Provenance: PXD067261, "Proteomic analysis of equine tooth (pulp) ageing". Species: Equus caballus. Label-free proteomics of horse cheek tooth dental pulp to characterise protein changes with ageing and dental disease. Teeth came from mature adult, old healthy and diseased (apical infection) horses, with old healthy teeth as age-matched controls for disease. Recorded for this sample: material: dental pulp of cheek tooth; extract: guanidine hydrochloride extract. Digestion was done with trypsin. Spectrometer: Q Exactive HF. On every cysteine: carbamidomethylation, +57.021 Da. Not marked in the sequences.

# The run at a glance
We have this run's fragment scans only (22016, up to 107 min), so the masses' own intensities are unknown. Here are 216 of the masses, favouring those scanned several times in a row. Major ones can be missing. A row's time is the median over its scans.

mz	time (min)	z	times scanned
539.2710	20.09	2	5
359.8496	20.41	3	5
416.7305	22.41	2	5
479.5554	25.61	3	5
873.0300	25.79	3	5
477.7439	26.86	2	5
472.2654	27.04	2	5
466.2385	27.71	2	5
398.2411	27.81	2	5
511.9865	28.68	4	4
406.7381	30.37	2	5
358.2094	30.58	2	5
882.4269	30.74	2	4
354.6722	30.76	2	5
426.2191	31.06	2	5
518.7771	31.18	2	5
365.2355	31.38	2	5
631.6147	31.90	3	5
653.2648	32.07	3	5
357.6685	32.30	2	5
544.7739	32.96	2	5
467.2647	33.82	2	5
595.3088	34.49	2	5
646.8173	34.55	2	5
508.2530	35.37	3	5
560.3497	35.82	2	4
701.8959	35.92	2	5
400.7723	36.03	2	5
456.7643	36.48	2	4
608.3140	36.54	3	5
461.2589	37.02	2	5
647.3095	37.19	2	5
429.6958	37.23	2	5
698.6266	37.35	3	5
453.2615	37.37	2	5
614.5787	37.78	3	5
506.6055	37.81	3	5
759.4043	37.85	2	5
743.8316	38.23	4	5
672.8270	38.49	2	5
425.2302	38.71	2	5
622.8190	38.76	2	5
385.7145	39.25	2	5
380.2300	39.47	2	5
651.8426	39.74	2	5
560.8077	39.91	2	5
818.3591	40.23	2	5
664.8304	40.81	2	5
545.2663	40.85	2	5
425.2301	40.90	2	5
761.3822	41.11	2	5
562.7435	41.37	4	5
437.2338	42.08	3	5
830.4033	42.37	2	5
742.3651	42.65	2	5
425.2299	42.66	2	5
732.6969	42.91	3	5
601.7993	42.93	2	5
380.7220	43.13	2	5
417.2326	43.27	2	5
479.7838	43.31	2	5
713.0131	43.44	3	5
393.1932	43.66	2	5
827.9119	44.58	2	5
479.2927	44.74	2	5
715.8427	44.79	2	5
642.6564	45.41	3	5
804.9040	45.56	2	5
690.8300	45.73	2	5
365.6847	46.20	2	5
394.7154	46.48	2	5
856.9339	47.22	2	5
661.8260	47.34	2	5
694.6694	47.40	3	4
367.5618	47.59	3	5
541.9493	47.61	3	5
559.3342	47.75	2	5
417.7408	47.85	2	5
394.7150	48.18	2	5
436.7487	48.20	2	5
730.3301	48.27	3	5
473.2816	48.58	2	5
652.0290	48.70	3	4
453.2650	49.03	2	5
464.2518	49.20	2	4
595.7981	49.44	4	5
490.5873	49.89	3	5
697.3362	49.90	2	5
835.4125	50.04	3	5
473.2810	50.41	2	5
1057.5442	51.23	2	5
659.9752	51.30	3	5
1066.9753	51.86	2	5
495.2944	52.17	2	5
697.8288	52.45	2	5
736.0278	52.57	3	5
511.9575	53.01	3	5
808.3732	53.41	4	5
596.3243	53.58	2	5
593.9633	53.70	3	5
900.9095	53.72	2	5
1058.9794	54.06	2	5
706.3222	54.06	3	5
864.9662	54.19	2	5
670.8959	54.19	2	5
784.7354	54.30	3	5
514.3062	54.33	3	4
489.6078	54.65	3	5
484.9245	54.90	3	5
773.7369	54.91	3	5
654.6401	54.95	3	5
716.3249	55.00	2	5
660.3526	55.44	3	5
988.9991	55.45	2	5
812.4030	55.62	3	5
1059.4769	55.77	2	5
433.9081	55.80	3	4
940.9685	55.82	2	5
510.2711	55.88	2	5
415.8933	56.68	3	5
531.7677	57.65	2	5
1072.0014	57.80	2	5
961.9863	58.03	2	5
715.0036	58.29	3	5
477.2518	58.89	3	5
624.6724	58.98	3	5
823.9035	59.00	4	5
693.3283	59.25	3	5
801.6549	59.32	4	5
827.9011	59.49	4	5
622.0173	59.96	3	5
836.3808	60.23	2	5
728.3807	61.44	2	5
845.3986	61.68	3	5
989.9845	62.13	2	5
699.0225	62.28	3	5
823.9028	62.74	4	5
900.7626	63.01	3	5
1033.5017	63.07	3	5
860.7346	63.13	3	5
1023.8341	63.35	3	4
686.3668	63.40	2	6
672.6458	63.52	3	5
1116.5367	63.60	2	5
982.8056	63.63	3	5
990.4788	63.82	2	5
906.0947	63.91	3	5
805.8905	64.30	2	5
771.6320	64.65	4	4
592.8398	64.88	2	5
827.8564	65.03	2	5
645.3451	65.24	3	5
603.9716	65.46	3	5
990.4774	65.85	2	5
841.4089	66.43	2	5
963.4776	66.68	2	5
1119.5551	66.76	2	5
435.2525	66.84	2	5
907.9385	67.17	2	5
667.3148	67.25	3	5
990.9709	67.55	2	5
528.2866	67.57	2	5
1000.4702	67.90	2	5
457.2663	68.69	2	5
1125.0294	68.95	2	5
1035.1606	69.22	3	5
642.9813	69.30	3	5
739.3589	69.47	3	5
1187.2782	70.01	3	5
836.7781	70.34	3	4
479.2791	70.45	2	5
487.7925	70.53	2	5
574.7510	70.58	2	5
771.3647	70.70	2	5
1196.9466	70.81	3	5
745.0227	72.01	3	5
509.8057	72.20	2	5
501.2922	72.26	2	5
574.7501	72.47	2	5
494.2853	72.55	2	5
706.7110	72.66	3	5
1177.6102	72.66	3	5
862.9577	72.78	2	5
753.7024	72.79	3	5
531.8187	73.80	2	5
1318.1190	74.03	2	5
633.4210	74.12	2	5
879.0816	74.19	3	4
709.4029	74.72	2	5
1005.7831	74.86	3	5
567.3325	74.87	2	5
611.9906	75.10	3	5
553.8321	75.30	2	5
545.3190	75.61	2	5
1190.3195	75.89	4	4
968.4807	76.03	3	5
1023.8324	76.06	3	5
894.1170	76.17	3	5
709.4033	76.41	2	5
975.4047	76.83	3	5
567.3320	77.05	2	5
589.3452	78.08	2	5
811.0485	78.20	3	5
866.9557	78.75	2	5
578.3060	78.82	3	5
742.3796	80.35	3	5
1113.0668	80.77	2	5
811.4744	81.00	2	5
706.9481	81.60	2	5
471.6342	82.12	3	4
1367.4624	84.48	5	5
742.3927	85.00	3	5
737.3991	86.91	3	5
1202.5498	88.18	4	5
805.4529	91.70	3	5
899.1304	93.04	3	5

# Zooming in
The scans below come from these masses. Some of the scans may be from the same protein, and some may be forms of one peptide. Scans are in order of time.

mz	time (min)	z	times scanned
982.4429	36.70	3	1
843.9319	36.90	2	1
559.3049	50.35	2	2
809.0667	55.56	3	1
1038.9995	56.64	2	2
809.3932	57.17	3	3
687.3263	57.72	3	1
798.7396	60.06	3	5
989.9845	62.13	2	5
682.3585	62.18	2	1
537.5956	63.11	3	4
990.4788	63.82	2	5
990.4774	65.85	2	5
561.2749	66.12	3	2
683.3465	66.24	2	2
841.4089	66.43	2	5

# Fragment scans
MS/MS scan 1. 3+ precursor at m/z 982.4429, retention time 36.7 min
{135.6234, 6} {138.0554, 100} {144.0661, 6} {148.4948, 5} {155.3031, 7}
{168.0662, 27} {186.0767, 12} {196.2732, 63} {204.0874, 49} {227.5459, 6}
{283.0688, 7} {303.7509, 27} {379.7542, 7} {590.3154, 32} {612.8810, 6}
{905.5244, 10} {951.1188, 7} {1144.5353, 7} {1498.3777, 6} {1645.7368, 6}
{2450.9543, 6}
Interpretation: unassigned

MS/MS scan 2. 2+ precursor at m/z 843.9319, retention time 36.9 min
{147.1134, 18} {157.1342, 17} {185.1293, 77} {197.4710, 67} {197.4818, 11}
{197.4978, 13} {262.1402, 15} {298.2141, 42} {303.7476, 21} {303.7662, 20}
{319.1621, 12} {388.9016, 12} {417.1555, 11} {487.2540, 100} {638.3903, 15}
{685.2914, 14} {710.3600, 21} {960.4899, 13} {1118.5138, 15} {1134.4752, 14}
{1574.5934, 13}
Interpretation: ALLVTASQCQQPAGN[Deamidated]K [strong]
Matched peaks:
mz,ion
147.11,y1
262.14,y2
319.16,y3
487.25,y5
185.13,b2
298.21,b3
638.39,b7-H2O
157.13,a2
417.16,int QCQ

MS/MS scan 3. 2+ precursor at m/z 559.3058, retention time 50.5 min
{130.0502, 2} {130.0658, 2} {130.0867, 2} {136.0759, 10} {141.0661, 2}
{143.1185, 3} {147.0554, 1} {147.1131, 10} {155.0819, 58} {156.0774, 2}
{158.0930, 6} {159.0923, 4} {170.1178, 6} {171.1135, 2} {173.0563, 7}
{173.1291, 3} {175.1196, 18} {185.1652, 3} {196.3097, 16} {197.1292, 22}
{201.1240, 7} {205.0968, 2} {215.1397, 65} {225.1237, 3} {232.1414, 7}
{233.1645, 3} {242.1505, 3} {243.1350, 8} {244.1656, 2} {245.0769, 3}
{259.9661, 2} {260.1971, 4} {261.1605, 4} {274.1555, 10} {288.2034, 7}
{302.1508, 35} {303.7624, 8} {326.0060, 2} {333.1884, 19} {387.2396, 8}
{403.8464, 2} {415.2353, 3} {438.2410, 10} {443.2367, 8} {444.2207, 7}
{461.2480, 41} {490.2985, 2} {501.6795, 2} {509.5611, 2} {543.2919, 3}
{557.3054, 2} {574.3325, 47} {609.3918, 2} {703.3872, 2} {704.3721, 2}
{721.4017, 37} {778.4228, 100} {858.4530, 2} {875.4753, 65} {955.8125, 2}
Interpretation: ELPGFLQTGR [very strong]
Matched peaks:
mz,ion
175.12,y1
232.14,y2
333.19,y3
461.25,y4
574.33,y5
721.40,y6
778.42,y7
875.48,y8
438.24,y8++
243.14,b2
158.09,y1-NH3
443.24,y4-H2O
444.22,y4-NH3
557.31,y5-NH3
703.39,y6-H2O
704.37,y6-NH3
858.45,y8-NH3
225.12,b2-H2O
215.14,a2
155.08,int PG
205.10,int GF
233.16,int FL-CO
242.15,int LQ
261.16,int FL
302.15,int PGF
415.24,int LPGF
543.29,int PGFLQ

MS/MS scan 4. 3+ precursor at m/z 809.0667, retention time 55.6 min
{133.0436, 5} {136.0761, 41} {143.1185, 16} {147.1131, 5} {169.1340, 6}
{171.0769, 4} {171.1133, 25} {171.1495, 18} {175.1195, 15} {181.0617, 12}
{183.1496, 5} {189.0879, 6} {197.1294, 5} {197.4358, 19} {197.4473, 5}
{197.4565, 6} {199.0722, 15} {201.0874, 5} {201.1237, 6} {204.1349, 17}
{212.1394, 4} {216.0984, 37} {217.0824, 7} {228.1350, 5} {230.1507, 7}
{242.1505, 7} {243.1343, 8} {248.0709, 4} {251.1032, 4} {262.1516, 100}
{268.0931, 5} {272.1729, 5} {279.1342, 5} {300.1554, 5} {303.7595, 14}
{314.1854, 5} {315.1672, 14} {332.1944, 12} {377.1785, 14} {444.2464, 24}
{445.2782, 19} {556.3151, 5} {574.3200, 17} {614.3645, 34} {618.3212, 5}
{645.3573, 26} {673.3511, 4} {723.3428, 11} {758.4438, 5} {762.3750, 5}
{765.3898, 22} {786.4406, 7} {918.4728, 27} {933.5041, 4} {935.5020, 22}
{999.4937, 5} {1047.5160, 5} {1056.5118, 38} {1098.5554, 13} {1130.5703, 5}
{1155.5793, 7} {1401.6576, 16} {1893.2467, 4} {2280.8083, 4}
Interpretation: SETKNLLFNDNTECLAELQGK at M+1 [strong]
Matched peaks:
mz,ion
147.11,y1
204.13,y2
332.19,y3
445.28,y4
574.32,y5
645.36,y6
758.44,y7
918.47,y8
1047.52,y9
217.08,b2
673.35,b6
786.44,b7
933.50,b8
314.19,y3-H2O
315.17,y3-NH3
556.32,y5-H2O
199.07,b2-H2O
189.09,a2
133.04,immonium C(cam)

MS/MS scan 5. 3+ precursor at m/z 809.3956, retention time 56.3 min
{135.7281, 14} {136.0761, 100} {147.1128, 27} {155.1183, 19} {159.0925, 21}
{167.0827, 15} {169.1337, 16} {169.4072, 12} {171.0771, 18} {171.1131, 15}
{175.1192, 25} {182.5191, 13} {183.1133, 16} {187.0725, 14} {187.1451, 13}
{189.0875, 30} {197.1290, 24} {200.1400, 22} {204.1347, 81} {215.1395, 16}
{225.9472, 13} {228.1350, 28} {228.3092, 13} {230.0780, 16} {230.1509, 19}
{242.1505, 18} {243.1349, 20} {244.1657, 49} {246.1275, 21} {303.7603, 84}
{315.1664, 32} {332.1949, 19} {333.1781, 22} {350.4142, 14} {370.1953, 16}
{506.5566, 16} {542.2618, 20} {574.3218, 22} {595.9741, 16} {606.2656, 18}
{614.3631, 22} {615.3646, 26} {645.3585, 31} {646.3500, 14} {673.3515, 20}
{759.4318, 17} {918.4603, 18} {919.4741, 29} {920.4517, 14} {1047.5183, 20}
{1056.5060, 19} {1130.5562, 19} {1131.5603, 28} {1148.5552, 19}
Interpretation: SETKNLLFN[Deamidated]DNTECLAELQGK at M+1 [weak]; else SETKNLLFNDN[Deamidated]TECLAELQGK at M+1 [very weak]; else SETKNLLFNDNTECLAELQGK at M+2 [very weak]
Either deamidation, or the instrument picked a heavier isotope.
Matched peaks (top candidate):
mz,ion
147.11,y1
204.13,y2
332.19,y3
574.32,y5
645.36,y6
918.46,y8
1047.52,y9
1148.56,y10
673.35,b6
315.17,y3-NH3
1130.56,y10-H2O
542.26,b5-H2O
189.09,a2
1131.56,y10-H2O iso1

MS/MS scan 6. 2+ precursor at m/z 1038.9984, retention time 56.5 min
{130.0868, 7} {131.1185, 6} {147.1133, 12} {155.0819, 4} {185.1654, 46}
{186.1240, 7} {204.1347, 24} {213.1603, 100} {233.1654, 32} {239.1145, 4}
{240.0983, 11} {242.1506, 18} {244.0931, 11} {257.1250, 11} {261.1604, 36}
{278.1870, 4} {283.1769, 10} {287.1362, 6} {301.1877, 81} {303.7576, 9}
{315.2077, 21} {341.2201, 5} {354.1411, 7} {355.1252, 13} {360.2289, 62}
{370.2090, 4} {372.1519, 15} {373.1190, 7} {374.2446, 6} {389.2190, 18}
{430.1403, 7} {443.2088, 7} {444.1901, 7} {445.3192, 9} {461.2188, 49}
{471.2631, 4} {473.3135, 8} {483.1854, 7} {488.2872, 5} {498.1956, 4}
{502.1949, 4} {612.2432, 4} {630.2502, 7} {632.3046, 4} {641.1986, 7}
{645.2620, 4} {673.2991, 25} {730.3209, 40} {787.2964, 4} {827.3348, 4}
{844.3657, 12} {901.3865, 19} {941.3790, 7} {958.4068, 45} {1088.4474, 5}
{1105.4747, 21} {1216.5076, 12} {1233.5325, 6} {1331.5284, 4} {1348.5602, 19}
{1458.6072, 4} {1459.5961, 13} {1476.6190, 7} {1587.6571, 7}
Interpretation: VLFLQQDQFGGNGPDCPGK [very strong]
Matched peaks:
mz,ion
147.11,y1
204.13,y2
301.19,y3
461.22,y4
673.30,y6
730.32,y7
844.37,y8
901.39,y9
958.41,y10
1105.47,y11
1233.53,y12
1348.56,y13
1476.62,y14
213.16,b2
360.23,b3
473.31,b4
130.09,y1-NH3
186.12,y2-H2O
283.18,y3-H2O
443.21,y4-H2O
444.19,y4-NH3
827.33,y8-NH3
941.38,y10-NH3
1088.45,y11-NH3
1216.51,y12-NH3
1331.53,y13-NH3
1458.61,y14-H2O
1459.60,y14-NH3
1587.66,y15-NH3
185.17,a2
445.32,a4
155.08,int GP
233.17,int LF-CO
242.15,int LQ
244.09,int QD
257.13,int QQ
261.16,int LF
370.21,int LQQ
372.15,int QQD
373.12,int PDC
374.24,int LFL
389.22,int FLQ
430.14,int GPDC

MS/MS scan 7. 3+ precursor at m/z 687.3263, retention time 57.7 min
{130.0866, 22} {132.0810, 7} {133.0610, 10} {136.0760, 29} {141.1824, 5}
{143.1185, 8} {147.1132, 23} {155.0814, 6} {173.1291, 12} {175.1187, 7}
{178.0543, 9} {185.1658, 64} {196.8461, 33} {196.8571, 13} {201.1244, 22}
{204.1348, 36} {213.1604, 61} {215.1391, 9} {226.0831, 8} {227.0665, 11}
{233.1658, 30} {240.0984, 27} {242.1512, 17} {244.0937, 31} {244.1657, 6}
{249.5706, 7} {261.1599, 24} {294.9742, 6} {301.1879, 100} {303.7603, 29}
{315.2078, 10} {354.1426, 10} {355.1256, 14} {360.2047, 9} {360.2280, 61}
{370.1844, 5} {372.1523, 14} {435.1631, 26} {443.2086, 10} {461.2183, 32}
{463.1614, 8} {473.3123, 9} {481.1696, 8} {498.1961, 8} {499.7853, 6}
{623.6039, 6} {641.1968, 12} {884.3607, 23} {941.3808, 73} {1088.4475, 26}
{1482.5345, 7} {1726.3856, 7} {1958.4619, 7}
Relative to scan 6, this peptide measures about 17.03 Da lighter. Shared peaks include scan 6's b2, b3, b4, y1, y2, y3 and y4. Shifted by that mass: that scan's y9 to 884.36, y10 to 941.38, y11 to 1088.45.
Interpretation: VLFLQQDQFGGN[Ammonia-loss]GPDCPGK [moderate]
Matched peaks:
mz,ion
147.11,y1
204.13,y2
301.19,y3
461.22,y4
884.36,y9
941.38,y10
1088.45,y11
213.16,b2
360.23,b3
473.31,b4
130.09,y1-NH3
443.21,y4-H2O
185.17,a2
155.08,int GP
233.17,int LF-CO
242.15,int LQ
244.09,int QD
261.16,int LF
372.15,int QQD

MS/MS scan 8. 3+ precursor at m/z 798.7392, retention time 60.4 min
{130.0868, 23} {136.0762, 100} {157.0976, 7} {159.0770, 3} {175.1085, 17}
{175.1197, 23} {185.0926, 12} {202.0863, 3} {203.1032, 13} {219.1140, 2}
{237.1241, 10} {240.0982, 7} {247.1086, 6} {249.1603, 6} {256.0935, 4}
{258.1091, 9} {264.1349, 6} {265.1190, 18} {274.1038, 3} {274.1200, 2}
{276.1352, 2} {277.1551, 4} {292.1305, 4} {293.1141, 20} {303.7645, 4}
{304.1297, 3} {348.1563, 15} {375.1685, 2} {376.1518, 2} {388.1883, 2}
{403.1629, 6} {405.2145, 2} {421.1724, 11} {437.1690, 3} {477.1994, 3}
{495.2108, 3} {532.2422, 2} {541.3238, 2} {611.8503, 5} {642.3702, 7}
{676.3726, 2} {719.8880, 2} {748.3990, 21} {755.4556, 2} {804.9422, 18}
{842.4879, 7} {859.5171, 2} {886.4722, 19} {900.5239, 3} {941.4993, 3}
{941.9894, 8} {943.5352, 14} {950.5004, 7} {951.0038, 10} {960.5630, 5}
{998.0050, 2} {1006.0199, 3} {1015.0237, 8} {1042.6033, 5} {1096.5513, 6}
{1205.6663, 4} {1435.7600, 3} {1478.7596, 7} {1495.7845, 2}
Interpretation: TTYEQYLGSEYVTSITNLRR [very strong]
Matched peaks:
mz,ion
175.12,y1
859.52,y7
960.56,y8
611.85,y10++
676.37,y11++
719.89,y12++
1495.78,y13
748.40,y13++
804.94,y14++
886.47,y15++
950.50,y16++
1015.02,y17++
1096.55,y18++
203.10,b2
495.21,b4
541.32,y4-NH3
642.37,y5-NH3
755.46,y6-NH3
842.49,y7-NH3
943.54,y8-NH3
1042.60,y9-NH3
1205.67,y10-NH3
1478.76,y13-NH3
941.50,y16-H2O++
941.99,y16-NH3++
1006.02,y17-H2O++
185.09,b2-H2O
348.16,b3-H2O
477.20,b4-H2O
175.11,a2
237.12,int TY-CO
240.10,int EQ-H2O
247.11,int TY-H2O
249.16,int YL-CO
256.09,int GSE-H2O
258.11,int EQ
264.13,int QY-CO
265.12,int TY
274.10,int GSE
277.16,int YL
292.13,int QY
293.11,int YE
403.16,int YEQ-H2O
405.21,int QYL
421.17,int YEQ
437.17,int GSEY
136.08,immonium Y
951.00,y16++ iso1

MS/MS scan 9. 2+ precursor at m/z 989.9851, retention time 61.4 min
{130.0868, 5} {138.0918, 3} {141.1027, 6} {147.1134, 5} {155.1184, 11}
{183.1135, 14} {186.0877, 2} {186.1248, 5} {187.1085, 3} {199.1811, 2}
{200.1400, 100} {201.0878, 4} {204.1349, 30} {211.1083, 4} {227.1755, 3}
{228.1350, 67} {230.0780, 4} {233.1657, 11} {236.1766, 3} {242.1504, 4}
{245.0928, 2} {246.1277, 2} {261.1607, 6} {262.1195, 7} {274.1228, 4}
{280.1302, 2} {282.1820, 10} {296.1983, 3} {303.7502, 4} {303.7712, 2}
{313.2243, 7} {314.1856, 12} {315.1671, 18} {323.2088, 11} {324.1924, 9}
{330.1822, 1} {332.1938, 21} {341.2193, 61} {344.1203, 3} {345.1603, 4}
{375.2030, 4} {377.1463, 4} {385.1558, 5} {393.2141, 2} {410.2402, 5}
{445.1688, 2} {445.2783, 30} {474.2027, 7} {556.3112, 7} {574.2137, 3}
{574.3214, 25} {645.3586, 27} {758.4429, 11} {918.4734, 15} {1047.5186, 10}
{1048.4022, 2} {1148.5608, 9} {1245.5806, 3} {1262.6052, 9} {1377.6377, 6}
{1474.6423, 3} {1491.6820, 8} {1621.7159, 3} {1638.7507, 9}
Interpretation: NLLFNDNTECLAELQGK [very strong]
Matched peaks:
mz,ion
147.11,y1
204.13,y2
332.19,y3
445.28,y4
574.32,y5
645.36,y6
758.44,y7
918.47,y8
1047.52,y9
1148.56,y10
1262.61,y11
1377.64,y12
1491.68,y13
1638.75,y14
228.14,b2
341.22,b3
130.09,y1-NH3
186.12,y2-H2O
187.11,y2-NH3
314.19,y3-H2O
315.17,y3-NH3
556.31,y5-H2O
1245.58,y11-NH3
1474.64,y13-NH3
1621.72,y14-NH3
211.11,b2-NH3
323.21,b3-H2O
324.19,b3-NH3
200.14,a2
313.22,a3
186.09,int QG
199.18,int LL-CO
201.09,int AE
227.18,int LL
230.08,int ND
233.17,int LF-CO
242.15,int LQ
246.13,int CL-CO
261.16,int LF
262.12,int FN
274.12,int CL
344.12,int NDN
345.16,int CLA
375.20,int LFN
377.15,int FND
445.17,int NDNT
474.20,int ECLA

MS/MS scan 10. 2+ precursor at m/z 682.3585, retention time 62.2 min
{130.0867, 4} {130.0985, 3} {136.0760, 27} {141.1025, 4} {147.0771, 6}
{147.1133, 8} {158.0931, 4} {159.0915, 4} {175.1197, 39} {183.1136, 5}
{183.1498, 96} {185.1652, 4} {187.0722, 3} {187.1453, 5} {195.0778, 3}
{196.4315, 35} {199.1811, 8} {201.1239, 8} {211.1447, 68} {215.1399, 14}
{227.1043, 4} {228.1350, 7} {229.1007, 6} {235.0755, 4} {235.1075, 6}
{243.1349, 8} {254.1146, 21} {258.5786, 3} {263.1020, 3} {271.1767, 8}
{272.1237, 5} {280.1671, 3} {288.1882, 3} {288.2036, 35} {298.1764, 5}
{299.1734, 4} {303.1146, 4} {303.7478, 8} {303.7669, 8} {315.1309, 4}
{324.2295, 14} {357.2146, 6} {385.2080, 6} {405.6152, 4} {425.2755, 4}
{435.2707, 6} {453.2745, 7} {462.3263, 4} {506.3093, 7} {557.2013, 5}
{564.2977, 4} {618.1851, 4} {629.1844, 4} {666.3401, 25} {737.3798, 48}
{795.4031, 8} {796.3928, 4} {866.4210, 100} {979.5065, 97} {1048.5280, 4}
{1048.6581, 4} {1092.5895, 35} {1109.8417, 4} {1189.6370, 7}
Interpretation: SSPLLEACAFLR [very strong]
Matched peaks:
mz,ion
175.12,y1
288.20,y2
435.27,y3
506.31,y4
666.34,y5
737.38,y6
866.42,y7
979.51,y8
1092.59,y9
1189.64,y10
272.12,b3
385.21,b4
158.09,y1-NH3
271.18,y2-NH3
254.11,b3-H2O
147.08,a2
357.21,a4
183.15,int PL-CO
211.14,int PL
215.14,int LE-CO
243.13,int LE
280.17,int SPL-H2O
298.18,int SPL
303.11,int ACA
324.23,int PLL
453.27,int PLLE

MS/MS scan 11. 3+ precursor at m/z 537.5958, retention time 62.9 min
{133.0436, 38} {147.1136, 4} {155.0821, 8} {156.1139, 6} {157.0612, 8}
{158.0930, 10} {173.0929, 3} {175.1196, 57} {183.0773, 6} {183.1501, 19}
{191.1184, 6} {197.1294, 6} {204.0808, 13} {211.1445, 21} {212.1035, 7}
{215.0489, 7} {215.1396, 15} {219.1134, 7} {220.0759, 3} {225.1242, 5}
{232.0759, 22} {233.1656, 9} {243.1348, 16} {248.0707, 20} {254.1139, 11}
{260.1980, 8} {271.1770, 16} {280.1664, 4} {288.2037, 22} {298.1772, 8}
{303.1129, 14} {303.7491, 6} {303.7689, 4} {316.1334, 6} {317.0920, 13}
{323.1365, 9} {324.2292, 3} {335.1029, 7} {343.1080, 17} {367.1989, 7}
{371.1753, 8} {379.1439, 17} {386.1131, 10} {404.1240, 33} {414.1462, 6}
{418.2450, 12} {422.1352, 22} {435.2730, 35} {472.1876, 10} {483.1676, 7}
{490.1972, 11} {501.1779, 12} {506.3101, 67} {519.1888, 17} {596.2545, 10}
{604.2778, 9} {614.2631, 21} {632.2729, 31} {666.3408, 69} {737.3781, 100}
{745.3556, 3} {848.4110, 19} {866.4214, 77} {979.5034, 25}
Relative to scan 10, the neutral mass is about 247.06 Da heavier. Recurring here: scan 10's y1, y2, y3, y4, y5, y6, y7 and y8. Moved by the same mass: that scan's b3 to 519.19 (b5 here), b4 to 632.27 (b6 here).
Interpretation: CSSSPLLEACAFLR [very strong]
Matched peaks:
mz,ion
175.12,y1
288.20,y2
435.27,y3
506.31,y4
666.34,y5
737.38,y6
866.42,y7
979.50,y8
248.07,b2
335.10,b3
422.14,b4
519.19,b5
632.27,b6
745.36,b7
158.09,y1-NH3
271.18,y2-NH3
418.25,y3-NH3
848.41,y7-H2O
317.09,b3-H2O
404.12,b4-H2O
501.18,b5-H2O
614.26,b6-H2O
133.04,a1
220.08,a2
604.28,a6
183.15,int PL-CO
191.12,int AF-CO
204.08,int AC-CO
211.14,int PL
215.14,int LE-CO
219.11,int AF
225.12,int LE-H2O
232.08,int AC
243.13,int LE
280.17,int SPL-H2O
298.18,int SPL
303.11,int ACA
324.23,int PLL
379.14,int CAF

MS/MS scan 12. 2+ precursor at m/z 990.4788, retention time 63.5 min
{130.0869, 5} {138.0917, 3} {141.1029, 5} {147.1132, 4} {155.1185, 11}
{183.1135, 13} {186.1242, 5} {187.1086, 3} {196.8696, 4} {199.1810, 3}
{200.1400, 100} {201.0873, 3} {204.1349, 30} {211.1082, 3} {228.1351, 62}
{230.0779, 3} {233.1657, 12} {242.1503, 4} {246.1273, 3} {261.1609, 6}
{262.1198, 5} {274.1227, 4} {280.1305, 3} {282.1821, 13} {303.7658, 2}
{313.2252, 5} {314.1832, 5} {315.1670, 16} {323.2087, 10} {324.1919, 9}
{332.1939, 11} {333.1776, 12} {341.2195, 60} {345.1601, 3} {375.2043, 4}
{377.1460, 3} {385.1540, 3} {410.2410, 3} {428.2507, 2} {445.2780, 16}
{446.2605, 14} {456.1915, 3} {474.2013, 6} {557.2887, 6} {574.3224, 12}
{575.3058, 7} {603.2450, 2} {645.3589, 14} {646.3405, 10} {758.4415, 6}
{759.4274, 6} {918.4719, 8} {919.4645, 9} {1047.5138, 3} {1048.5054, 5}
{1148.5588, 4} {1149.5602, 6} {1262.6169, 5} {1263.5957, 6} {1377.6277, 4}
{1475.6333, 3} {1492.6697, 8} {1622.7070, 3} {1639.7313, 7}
Compared with scan 9, the neutral mass is about 0.99 Da heavier. Recurring here: that scan's y5, y6, y7, y8, y9, y10, y11 and y12. Moved by the same mass: that scan's y13 to 1492.67, y14 to 1639.73.
Interpretation: NLLFN[Deamidated]DNTECLAELQGK [moderate]; else NLLFNDN[Deamidated]TECLAELQGK [very weak]
The doubt is over which residue is modified.
Matched peaks (top candidate):
mz,ion
147.11,y1
204.13,y2
332.19,y3
445.28,y4
574.32,y5
645.36,y6
758.44,y7
918.47,y8
1047.51,y9
1148.56,y10
1262.62,y11
1377.63,y12
1492.67,y13
1639.73,y14
228.14,b2
341.22,b3
130.09,y1-NH3
186.12,y2-H2O
187.11,y2-NH3
314.18,y3-H2O
315.17,y3-NH3
428.25,y4-NH3
557.29,y5-NH3
1475.63,y13-NH3
1622.71,y14-NH3
211.11,b2-NH3
323.21,b3-H2O
324.19,b3-NH3
200.14,a2
313.23,a3
201.09,int AE
230.08,int DN
233.17,int LF-CO
242.15,int LQ
246.13,int CL-CO
261.16,int LF
274.12,int CL
345.16,int CLA
474.20,int ECLA
1149.56,y10 iso1

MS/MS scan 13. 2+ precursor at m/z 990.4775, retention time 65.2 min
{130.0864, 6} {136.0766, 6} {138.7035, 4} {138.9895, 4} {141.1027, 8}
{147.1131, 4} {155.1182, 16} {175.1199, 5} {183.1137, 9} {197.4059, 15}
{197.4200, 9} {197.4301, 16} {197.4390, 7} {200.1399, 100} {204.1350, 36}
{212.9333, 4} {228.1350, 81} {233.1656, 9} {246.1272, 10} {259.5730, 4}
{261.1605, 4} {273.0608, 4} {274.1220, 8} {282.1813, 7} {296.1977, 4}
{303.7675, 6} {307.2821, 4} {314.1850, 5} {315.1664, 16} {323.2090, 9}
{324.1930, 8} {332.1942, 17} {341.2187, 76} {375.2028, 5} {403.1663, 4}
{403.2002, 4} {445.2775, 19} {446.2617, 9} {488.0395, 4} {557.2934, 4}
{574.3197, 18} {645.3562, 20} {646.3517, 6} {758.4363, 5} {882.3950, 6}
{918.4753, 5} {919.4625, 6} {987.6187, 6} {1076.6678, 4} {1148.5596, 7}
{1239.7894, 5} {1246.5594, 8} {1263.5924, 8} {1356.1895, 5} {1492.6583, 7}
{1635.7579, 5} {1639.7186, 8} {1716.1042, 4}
Against scan 9, the neutral mass is about 0.98 Da heavier. Shared peaks include that scan's y2, y3, y4, y5, y6, y7, y8 and y10. Shifted by that mass: scan 9's y11 to 1263.59, y13 to 1492.66, y14 to 1639.72.
Interpretation: NLLFNDN[Deamidated]TECLAELQGK [strong]
Matched peaks:
mz,ion
147.11,y1
204.14,y2
332.19,y3
445.28,y4
574.32,y5
645.36,y6
758.44,y7
918.48,y8
1148.56,y10
1263.59,y11
1492.66,y13
1639.72,y14
228.14,b2
341.22,b3
130.09,y1-NH3
314.19,y3-H2O
315.17,y3-NH3
557.29,y5-NH3
1246.56,y11-NH3
323.21,b3-H2O
324.19,b3-NH3
200.14,a2
233.17,int LF-CO
246.13,int CL-CO
261.16,int LF
274.12,int CL
375.20,int LFN
403.17,int ECL

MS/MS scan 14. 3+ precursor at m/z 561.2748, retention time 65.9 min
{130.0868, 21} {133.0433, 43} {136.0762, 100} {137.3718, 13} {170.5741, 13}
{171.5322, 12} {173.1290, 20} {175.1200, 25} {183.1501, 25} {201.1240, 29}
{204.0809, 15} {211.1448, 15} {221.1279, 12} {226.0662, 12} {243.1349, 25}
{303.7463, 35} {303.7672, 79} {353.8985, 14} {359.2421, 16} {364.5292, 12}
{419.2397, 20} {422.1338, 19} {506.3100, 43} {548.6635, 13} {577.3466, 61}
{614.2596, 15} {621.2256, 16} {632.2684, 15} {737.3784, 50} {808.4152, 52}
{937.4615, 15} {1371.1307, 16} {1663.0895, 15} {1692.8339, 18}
Against scan 11, this peptide measures about 71.04 Da heavier. Recurring here: scan 11's b4 and b6. Shifted by that mass: that scan's y2 to 359.24 (y3 here), y3 to 506.31 (y4 here), y4 to 577.35 (y5 here), y5 to 737.38 (y6 here), y6 to 808.42 (y7 here).
Interpretation: CSSSPLLEACAFLRA [very strong]
Matched peaks:
mz,ion
359.24,y3
506.31,y4
577.35,y5
737.38,y6
808.42,y7
937.46,y8
422.13,b4
632.27,b6
614.26,b6-H2O
133.04,a1

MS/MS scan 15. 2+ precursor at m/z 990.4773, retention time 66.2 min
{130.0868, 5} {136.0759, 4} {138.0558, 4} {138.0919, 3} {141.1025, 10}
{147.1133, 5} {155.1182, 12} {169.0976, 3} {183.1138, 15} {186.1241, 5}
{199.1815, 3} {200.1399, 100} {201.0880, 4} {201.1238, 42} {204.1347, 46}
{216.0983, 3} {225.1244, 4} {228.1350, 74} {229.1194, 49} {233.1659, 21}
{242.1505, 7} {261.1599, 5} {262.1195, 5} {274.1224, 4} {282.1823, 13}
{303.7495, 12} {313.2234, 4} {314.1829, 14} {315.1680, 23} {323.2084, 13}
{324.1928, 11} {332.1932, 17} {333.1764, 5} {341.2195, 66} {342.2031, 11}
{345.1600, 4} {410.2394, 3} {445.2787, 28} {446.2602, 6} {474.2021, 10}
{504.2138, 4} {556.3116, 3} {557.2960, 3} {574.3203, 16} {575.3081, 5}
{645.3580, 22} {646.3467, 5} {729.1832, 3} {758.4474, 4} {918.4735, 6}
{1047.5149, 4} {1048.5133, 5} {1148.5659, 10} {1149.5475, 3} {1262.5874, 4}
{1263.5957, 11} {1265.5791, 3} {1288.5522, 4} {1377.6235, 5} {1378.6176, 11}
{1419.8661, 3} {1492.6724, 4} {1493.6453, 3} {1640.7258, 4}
Same precursor as scan 13. Shared peaks include that scan's y4, y5, y6, y7, y8, y10, y11 and y13.
Interpretation: NLLFNDN[Deamidated]TECLAELQGK [strong]
Matched peaks:
mz,ion
147.11,y1
204.13,y2
332.19,y3
445.28,y4
574.32,y5
645.36,y6
758.45,y7
918.47,y8
1047.51,y9
1148.57,y10
1263.60,y11
1378.62,y12
1492.67,y13
228.14,b2
341.22,b3
130.09,y1-NH3
186.12,y2-H2O
314.18,y3-H2O
315.17,y3-NH3
556.31,y5-H2O
557.30,y5-NH3
323.21,b3-H2O
324.19,b3-NH3
200.14,a2
313.22,a3
201.09,int AE
233.17,int LF-CO
242.15,int LQ
261.16,int LF
262.12,int FN
274.12,int CL
345.16,int CLA
474.20,int ECLA
504.21,int TECL
1048.51,y9 iso1

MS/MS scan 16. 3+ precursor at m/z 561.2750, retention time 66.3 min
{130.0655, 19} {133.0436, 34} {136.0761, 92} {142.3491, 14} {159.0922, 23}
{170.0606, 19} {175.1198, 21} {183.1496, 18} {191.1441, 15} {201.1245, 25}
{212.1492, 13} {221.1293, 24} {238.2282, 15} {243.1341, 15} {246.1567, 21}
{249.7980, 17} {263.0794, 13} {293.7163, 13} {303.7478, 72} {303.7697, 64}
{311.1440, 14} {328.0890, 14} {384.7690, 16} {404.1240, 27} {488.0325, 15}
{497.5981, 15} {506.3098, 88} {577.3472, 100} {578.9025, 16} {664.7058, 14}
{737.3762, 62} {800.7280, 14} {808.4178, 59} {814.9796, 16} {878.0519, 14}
The same precursor as scan 14 and at about the same time. The peaks in common include that scan's y4, y5, y6 and y7.
Interpretation: CSSSPLLEACAFLRA [strong]
Matched peaks:
mz,ion
246.16,y2
506.31,y4
577.35,y5
737.38,y6
808.42,y7
404.12,b4-H2O
133.04,a1

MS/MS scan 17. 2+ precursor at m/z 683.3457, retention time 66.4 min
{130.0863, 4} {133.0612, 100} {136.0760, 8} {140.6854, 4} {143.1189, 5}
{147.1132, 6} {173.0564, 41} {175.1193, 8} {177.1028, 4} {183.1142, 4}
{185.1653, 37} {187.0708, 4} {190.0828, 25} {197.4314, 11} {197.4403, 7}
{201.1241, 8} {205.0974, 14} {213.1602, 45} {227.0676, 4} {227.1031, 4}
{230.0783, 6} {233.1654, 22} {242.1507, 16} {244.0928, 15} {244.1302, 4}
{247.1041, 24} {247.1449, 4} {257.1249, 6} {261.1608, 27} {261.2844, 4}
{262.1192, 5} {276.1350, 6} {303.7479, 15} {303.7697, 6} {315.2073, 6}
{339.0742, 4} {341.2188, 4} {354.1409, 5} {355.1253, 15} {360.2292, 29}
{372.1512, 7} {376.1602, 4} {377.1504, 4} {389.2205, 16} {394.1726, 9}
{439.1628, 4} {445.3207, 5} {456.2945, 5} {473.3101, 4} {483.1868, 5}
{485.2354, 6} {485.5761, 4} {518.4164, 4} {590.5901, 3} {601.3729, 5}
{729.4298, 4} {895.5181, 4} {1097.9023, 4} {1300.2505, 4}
Against scan 6, this peptide measures about 711.31 Da lighter. Shared peaks include scan 6's b2, b3 and b4. Moved by the same mass: that scan's y8 to 133.06 (y1 here), y9 to 190.08 (y2 here), y10 to 247.10 (y3 here), y11 to 394.17 (y4 here).
Interpretation: VLFLQQDQFGGN [very strong]
Matched peaks:
mz,ion
133.06,y1
190.08,y2
247.10,y3
394.17,y4
213.16,b2
360.23,b3
473.31,b4
601.37,b5
729.43,b6
173.06,y2-NH3
230.08,y3-NH3
376.16,y4-H2O
377.15,y4-NH3
185.17,a2
445.32,a4
177.10,int FG-CO
205.10,int FG
233.17,int LF-CO
242.15,int LQ
244.09,int QD
257.12,int QQ
261.16,int LF
262.12,int FGG
276.14,int QF
372.15,int QQD
389.22,int FLQ
485.24,int LQQD

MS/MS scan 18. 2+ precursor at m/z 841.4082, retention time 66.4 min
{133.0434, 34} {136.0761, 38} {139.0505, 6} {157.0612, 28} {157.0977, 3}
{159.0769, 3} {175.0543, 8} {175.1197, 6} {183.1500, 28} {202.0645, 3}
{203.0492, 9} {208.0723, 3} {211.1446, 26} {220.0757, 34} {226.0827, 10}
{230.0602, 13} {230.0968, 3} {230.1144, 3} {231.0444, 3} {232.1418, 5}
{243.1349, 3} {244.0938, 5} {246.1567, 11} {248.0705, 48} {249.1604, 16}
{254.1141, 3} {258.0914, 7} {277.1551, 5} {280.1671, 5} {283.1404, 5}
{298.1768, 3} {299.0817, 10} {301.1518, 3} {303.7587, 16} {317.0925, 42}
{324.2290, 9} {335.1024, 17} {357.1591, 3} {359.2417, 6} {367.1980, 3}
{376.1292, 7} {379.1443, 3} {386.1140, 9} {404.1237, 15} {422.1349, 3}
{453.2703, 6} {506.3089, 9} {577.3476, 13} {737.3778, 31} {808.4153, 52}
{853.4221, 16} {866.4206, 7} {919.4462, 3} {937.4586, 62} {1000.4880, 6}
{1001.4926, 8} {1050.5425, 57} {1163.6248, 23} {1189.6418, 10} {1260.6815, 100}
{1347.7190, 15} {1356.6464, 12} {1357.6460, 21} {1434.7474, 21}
The same neutral mass as scan 14, at another charge and at about the same time. Recurring here: scan 14's b4, y3, y4, y5, y6, y7 and y8.
Interpretation: CSSSPLLEACAFLRA [very strong]
Matched peaks:
mz,ion
246.16,y2
359.24,y3
506.31,y4
577.35,y5
737.38,y6
808.42,y7
937.46,y8
1050.54,y9
1163.62,y10
1260.68,y11
1347.72,y12
1434.75,y13
248.07,b2
335.10,b3
422.13,b4
919.45,y8-H2O
230.06,b2-H2O
317.09,b3-H2O
404.12,b4-H2O
133.04,a1
220.08,a2
183.15,int PL-CO
211.14,int PL
243.13,int LE
280.17,int SPL-H2O
298.18,int SPL
324.23,int PLL
379.14,int CAF
453.27,int PLLE

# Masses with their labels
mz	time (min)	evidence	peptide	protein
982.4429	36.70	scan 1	not assigned	-
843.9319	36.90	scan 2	ALLVTASQCQQPAGN[Deamidated]K	Adenylyl cyclase-associated protein (A0A9L0R5P4)
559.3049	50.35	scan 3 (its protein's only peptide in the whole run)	ELPGFLQTGR	S100P (rests on one peptide)
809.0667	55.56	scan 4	SETKNLLFNDNTECLAELQGK at M+1	LTF
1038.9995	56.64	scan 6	VLFLQQDQFGGNGPDCPGK	LTF
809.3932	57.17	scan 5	SETKNLLFN[Deamidated]DNTECLAELQGK at M+1 (uncertain)	LTF
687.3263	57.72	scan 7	VLFLQQDQFGGN[Ammonia-loss]GPDCPGK (uncertain)	LTF, if the peptide is right
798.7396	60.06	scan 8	TTYEQYLGSEYVTSITNLRR	LTF
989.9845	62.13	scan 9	NLLFNDNTECLAELQGK	LTF
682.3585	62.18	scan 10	SSPLLEACAFLR	LTF
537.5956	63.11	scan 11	CSSSPLLEACAFLR	LTF
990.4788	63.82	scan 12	NLLFN[Deamidated]DNTECLAELQGK (site uncertain)	LTF
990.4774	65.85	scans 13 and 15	NLLFNDN[Deamidated]TECLAELQGK	LTF
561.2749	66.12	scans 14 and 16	CSSSPLLEACAFLRA	LTF
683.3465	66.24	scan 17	VLFLQQDQFGGN	LTF
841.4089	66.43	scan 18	CSSSPLLEACAFLRA	LTF

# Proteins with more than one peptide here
- Scans 4, 5, 6, 8, 9, 10, 11, 12, 13, 14, 15, 16, 17 and 18: 8 peptides of Lactotransferrin (LTF, O77811). These scans cover residues 616-634 and 640-695 of its 695 residues. Scan 7 may belong here too.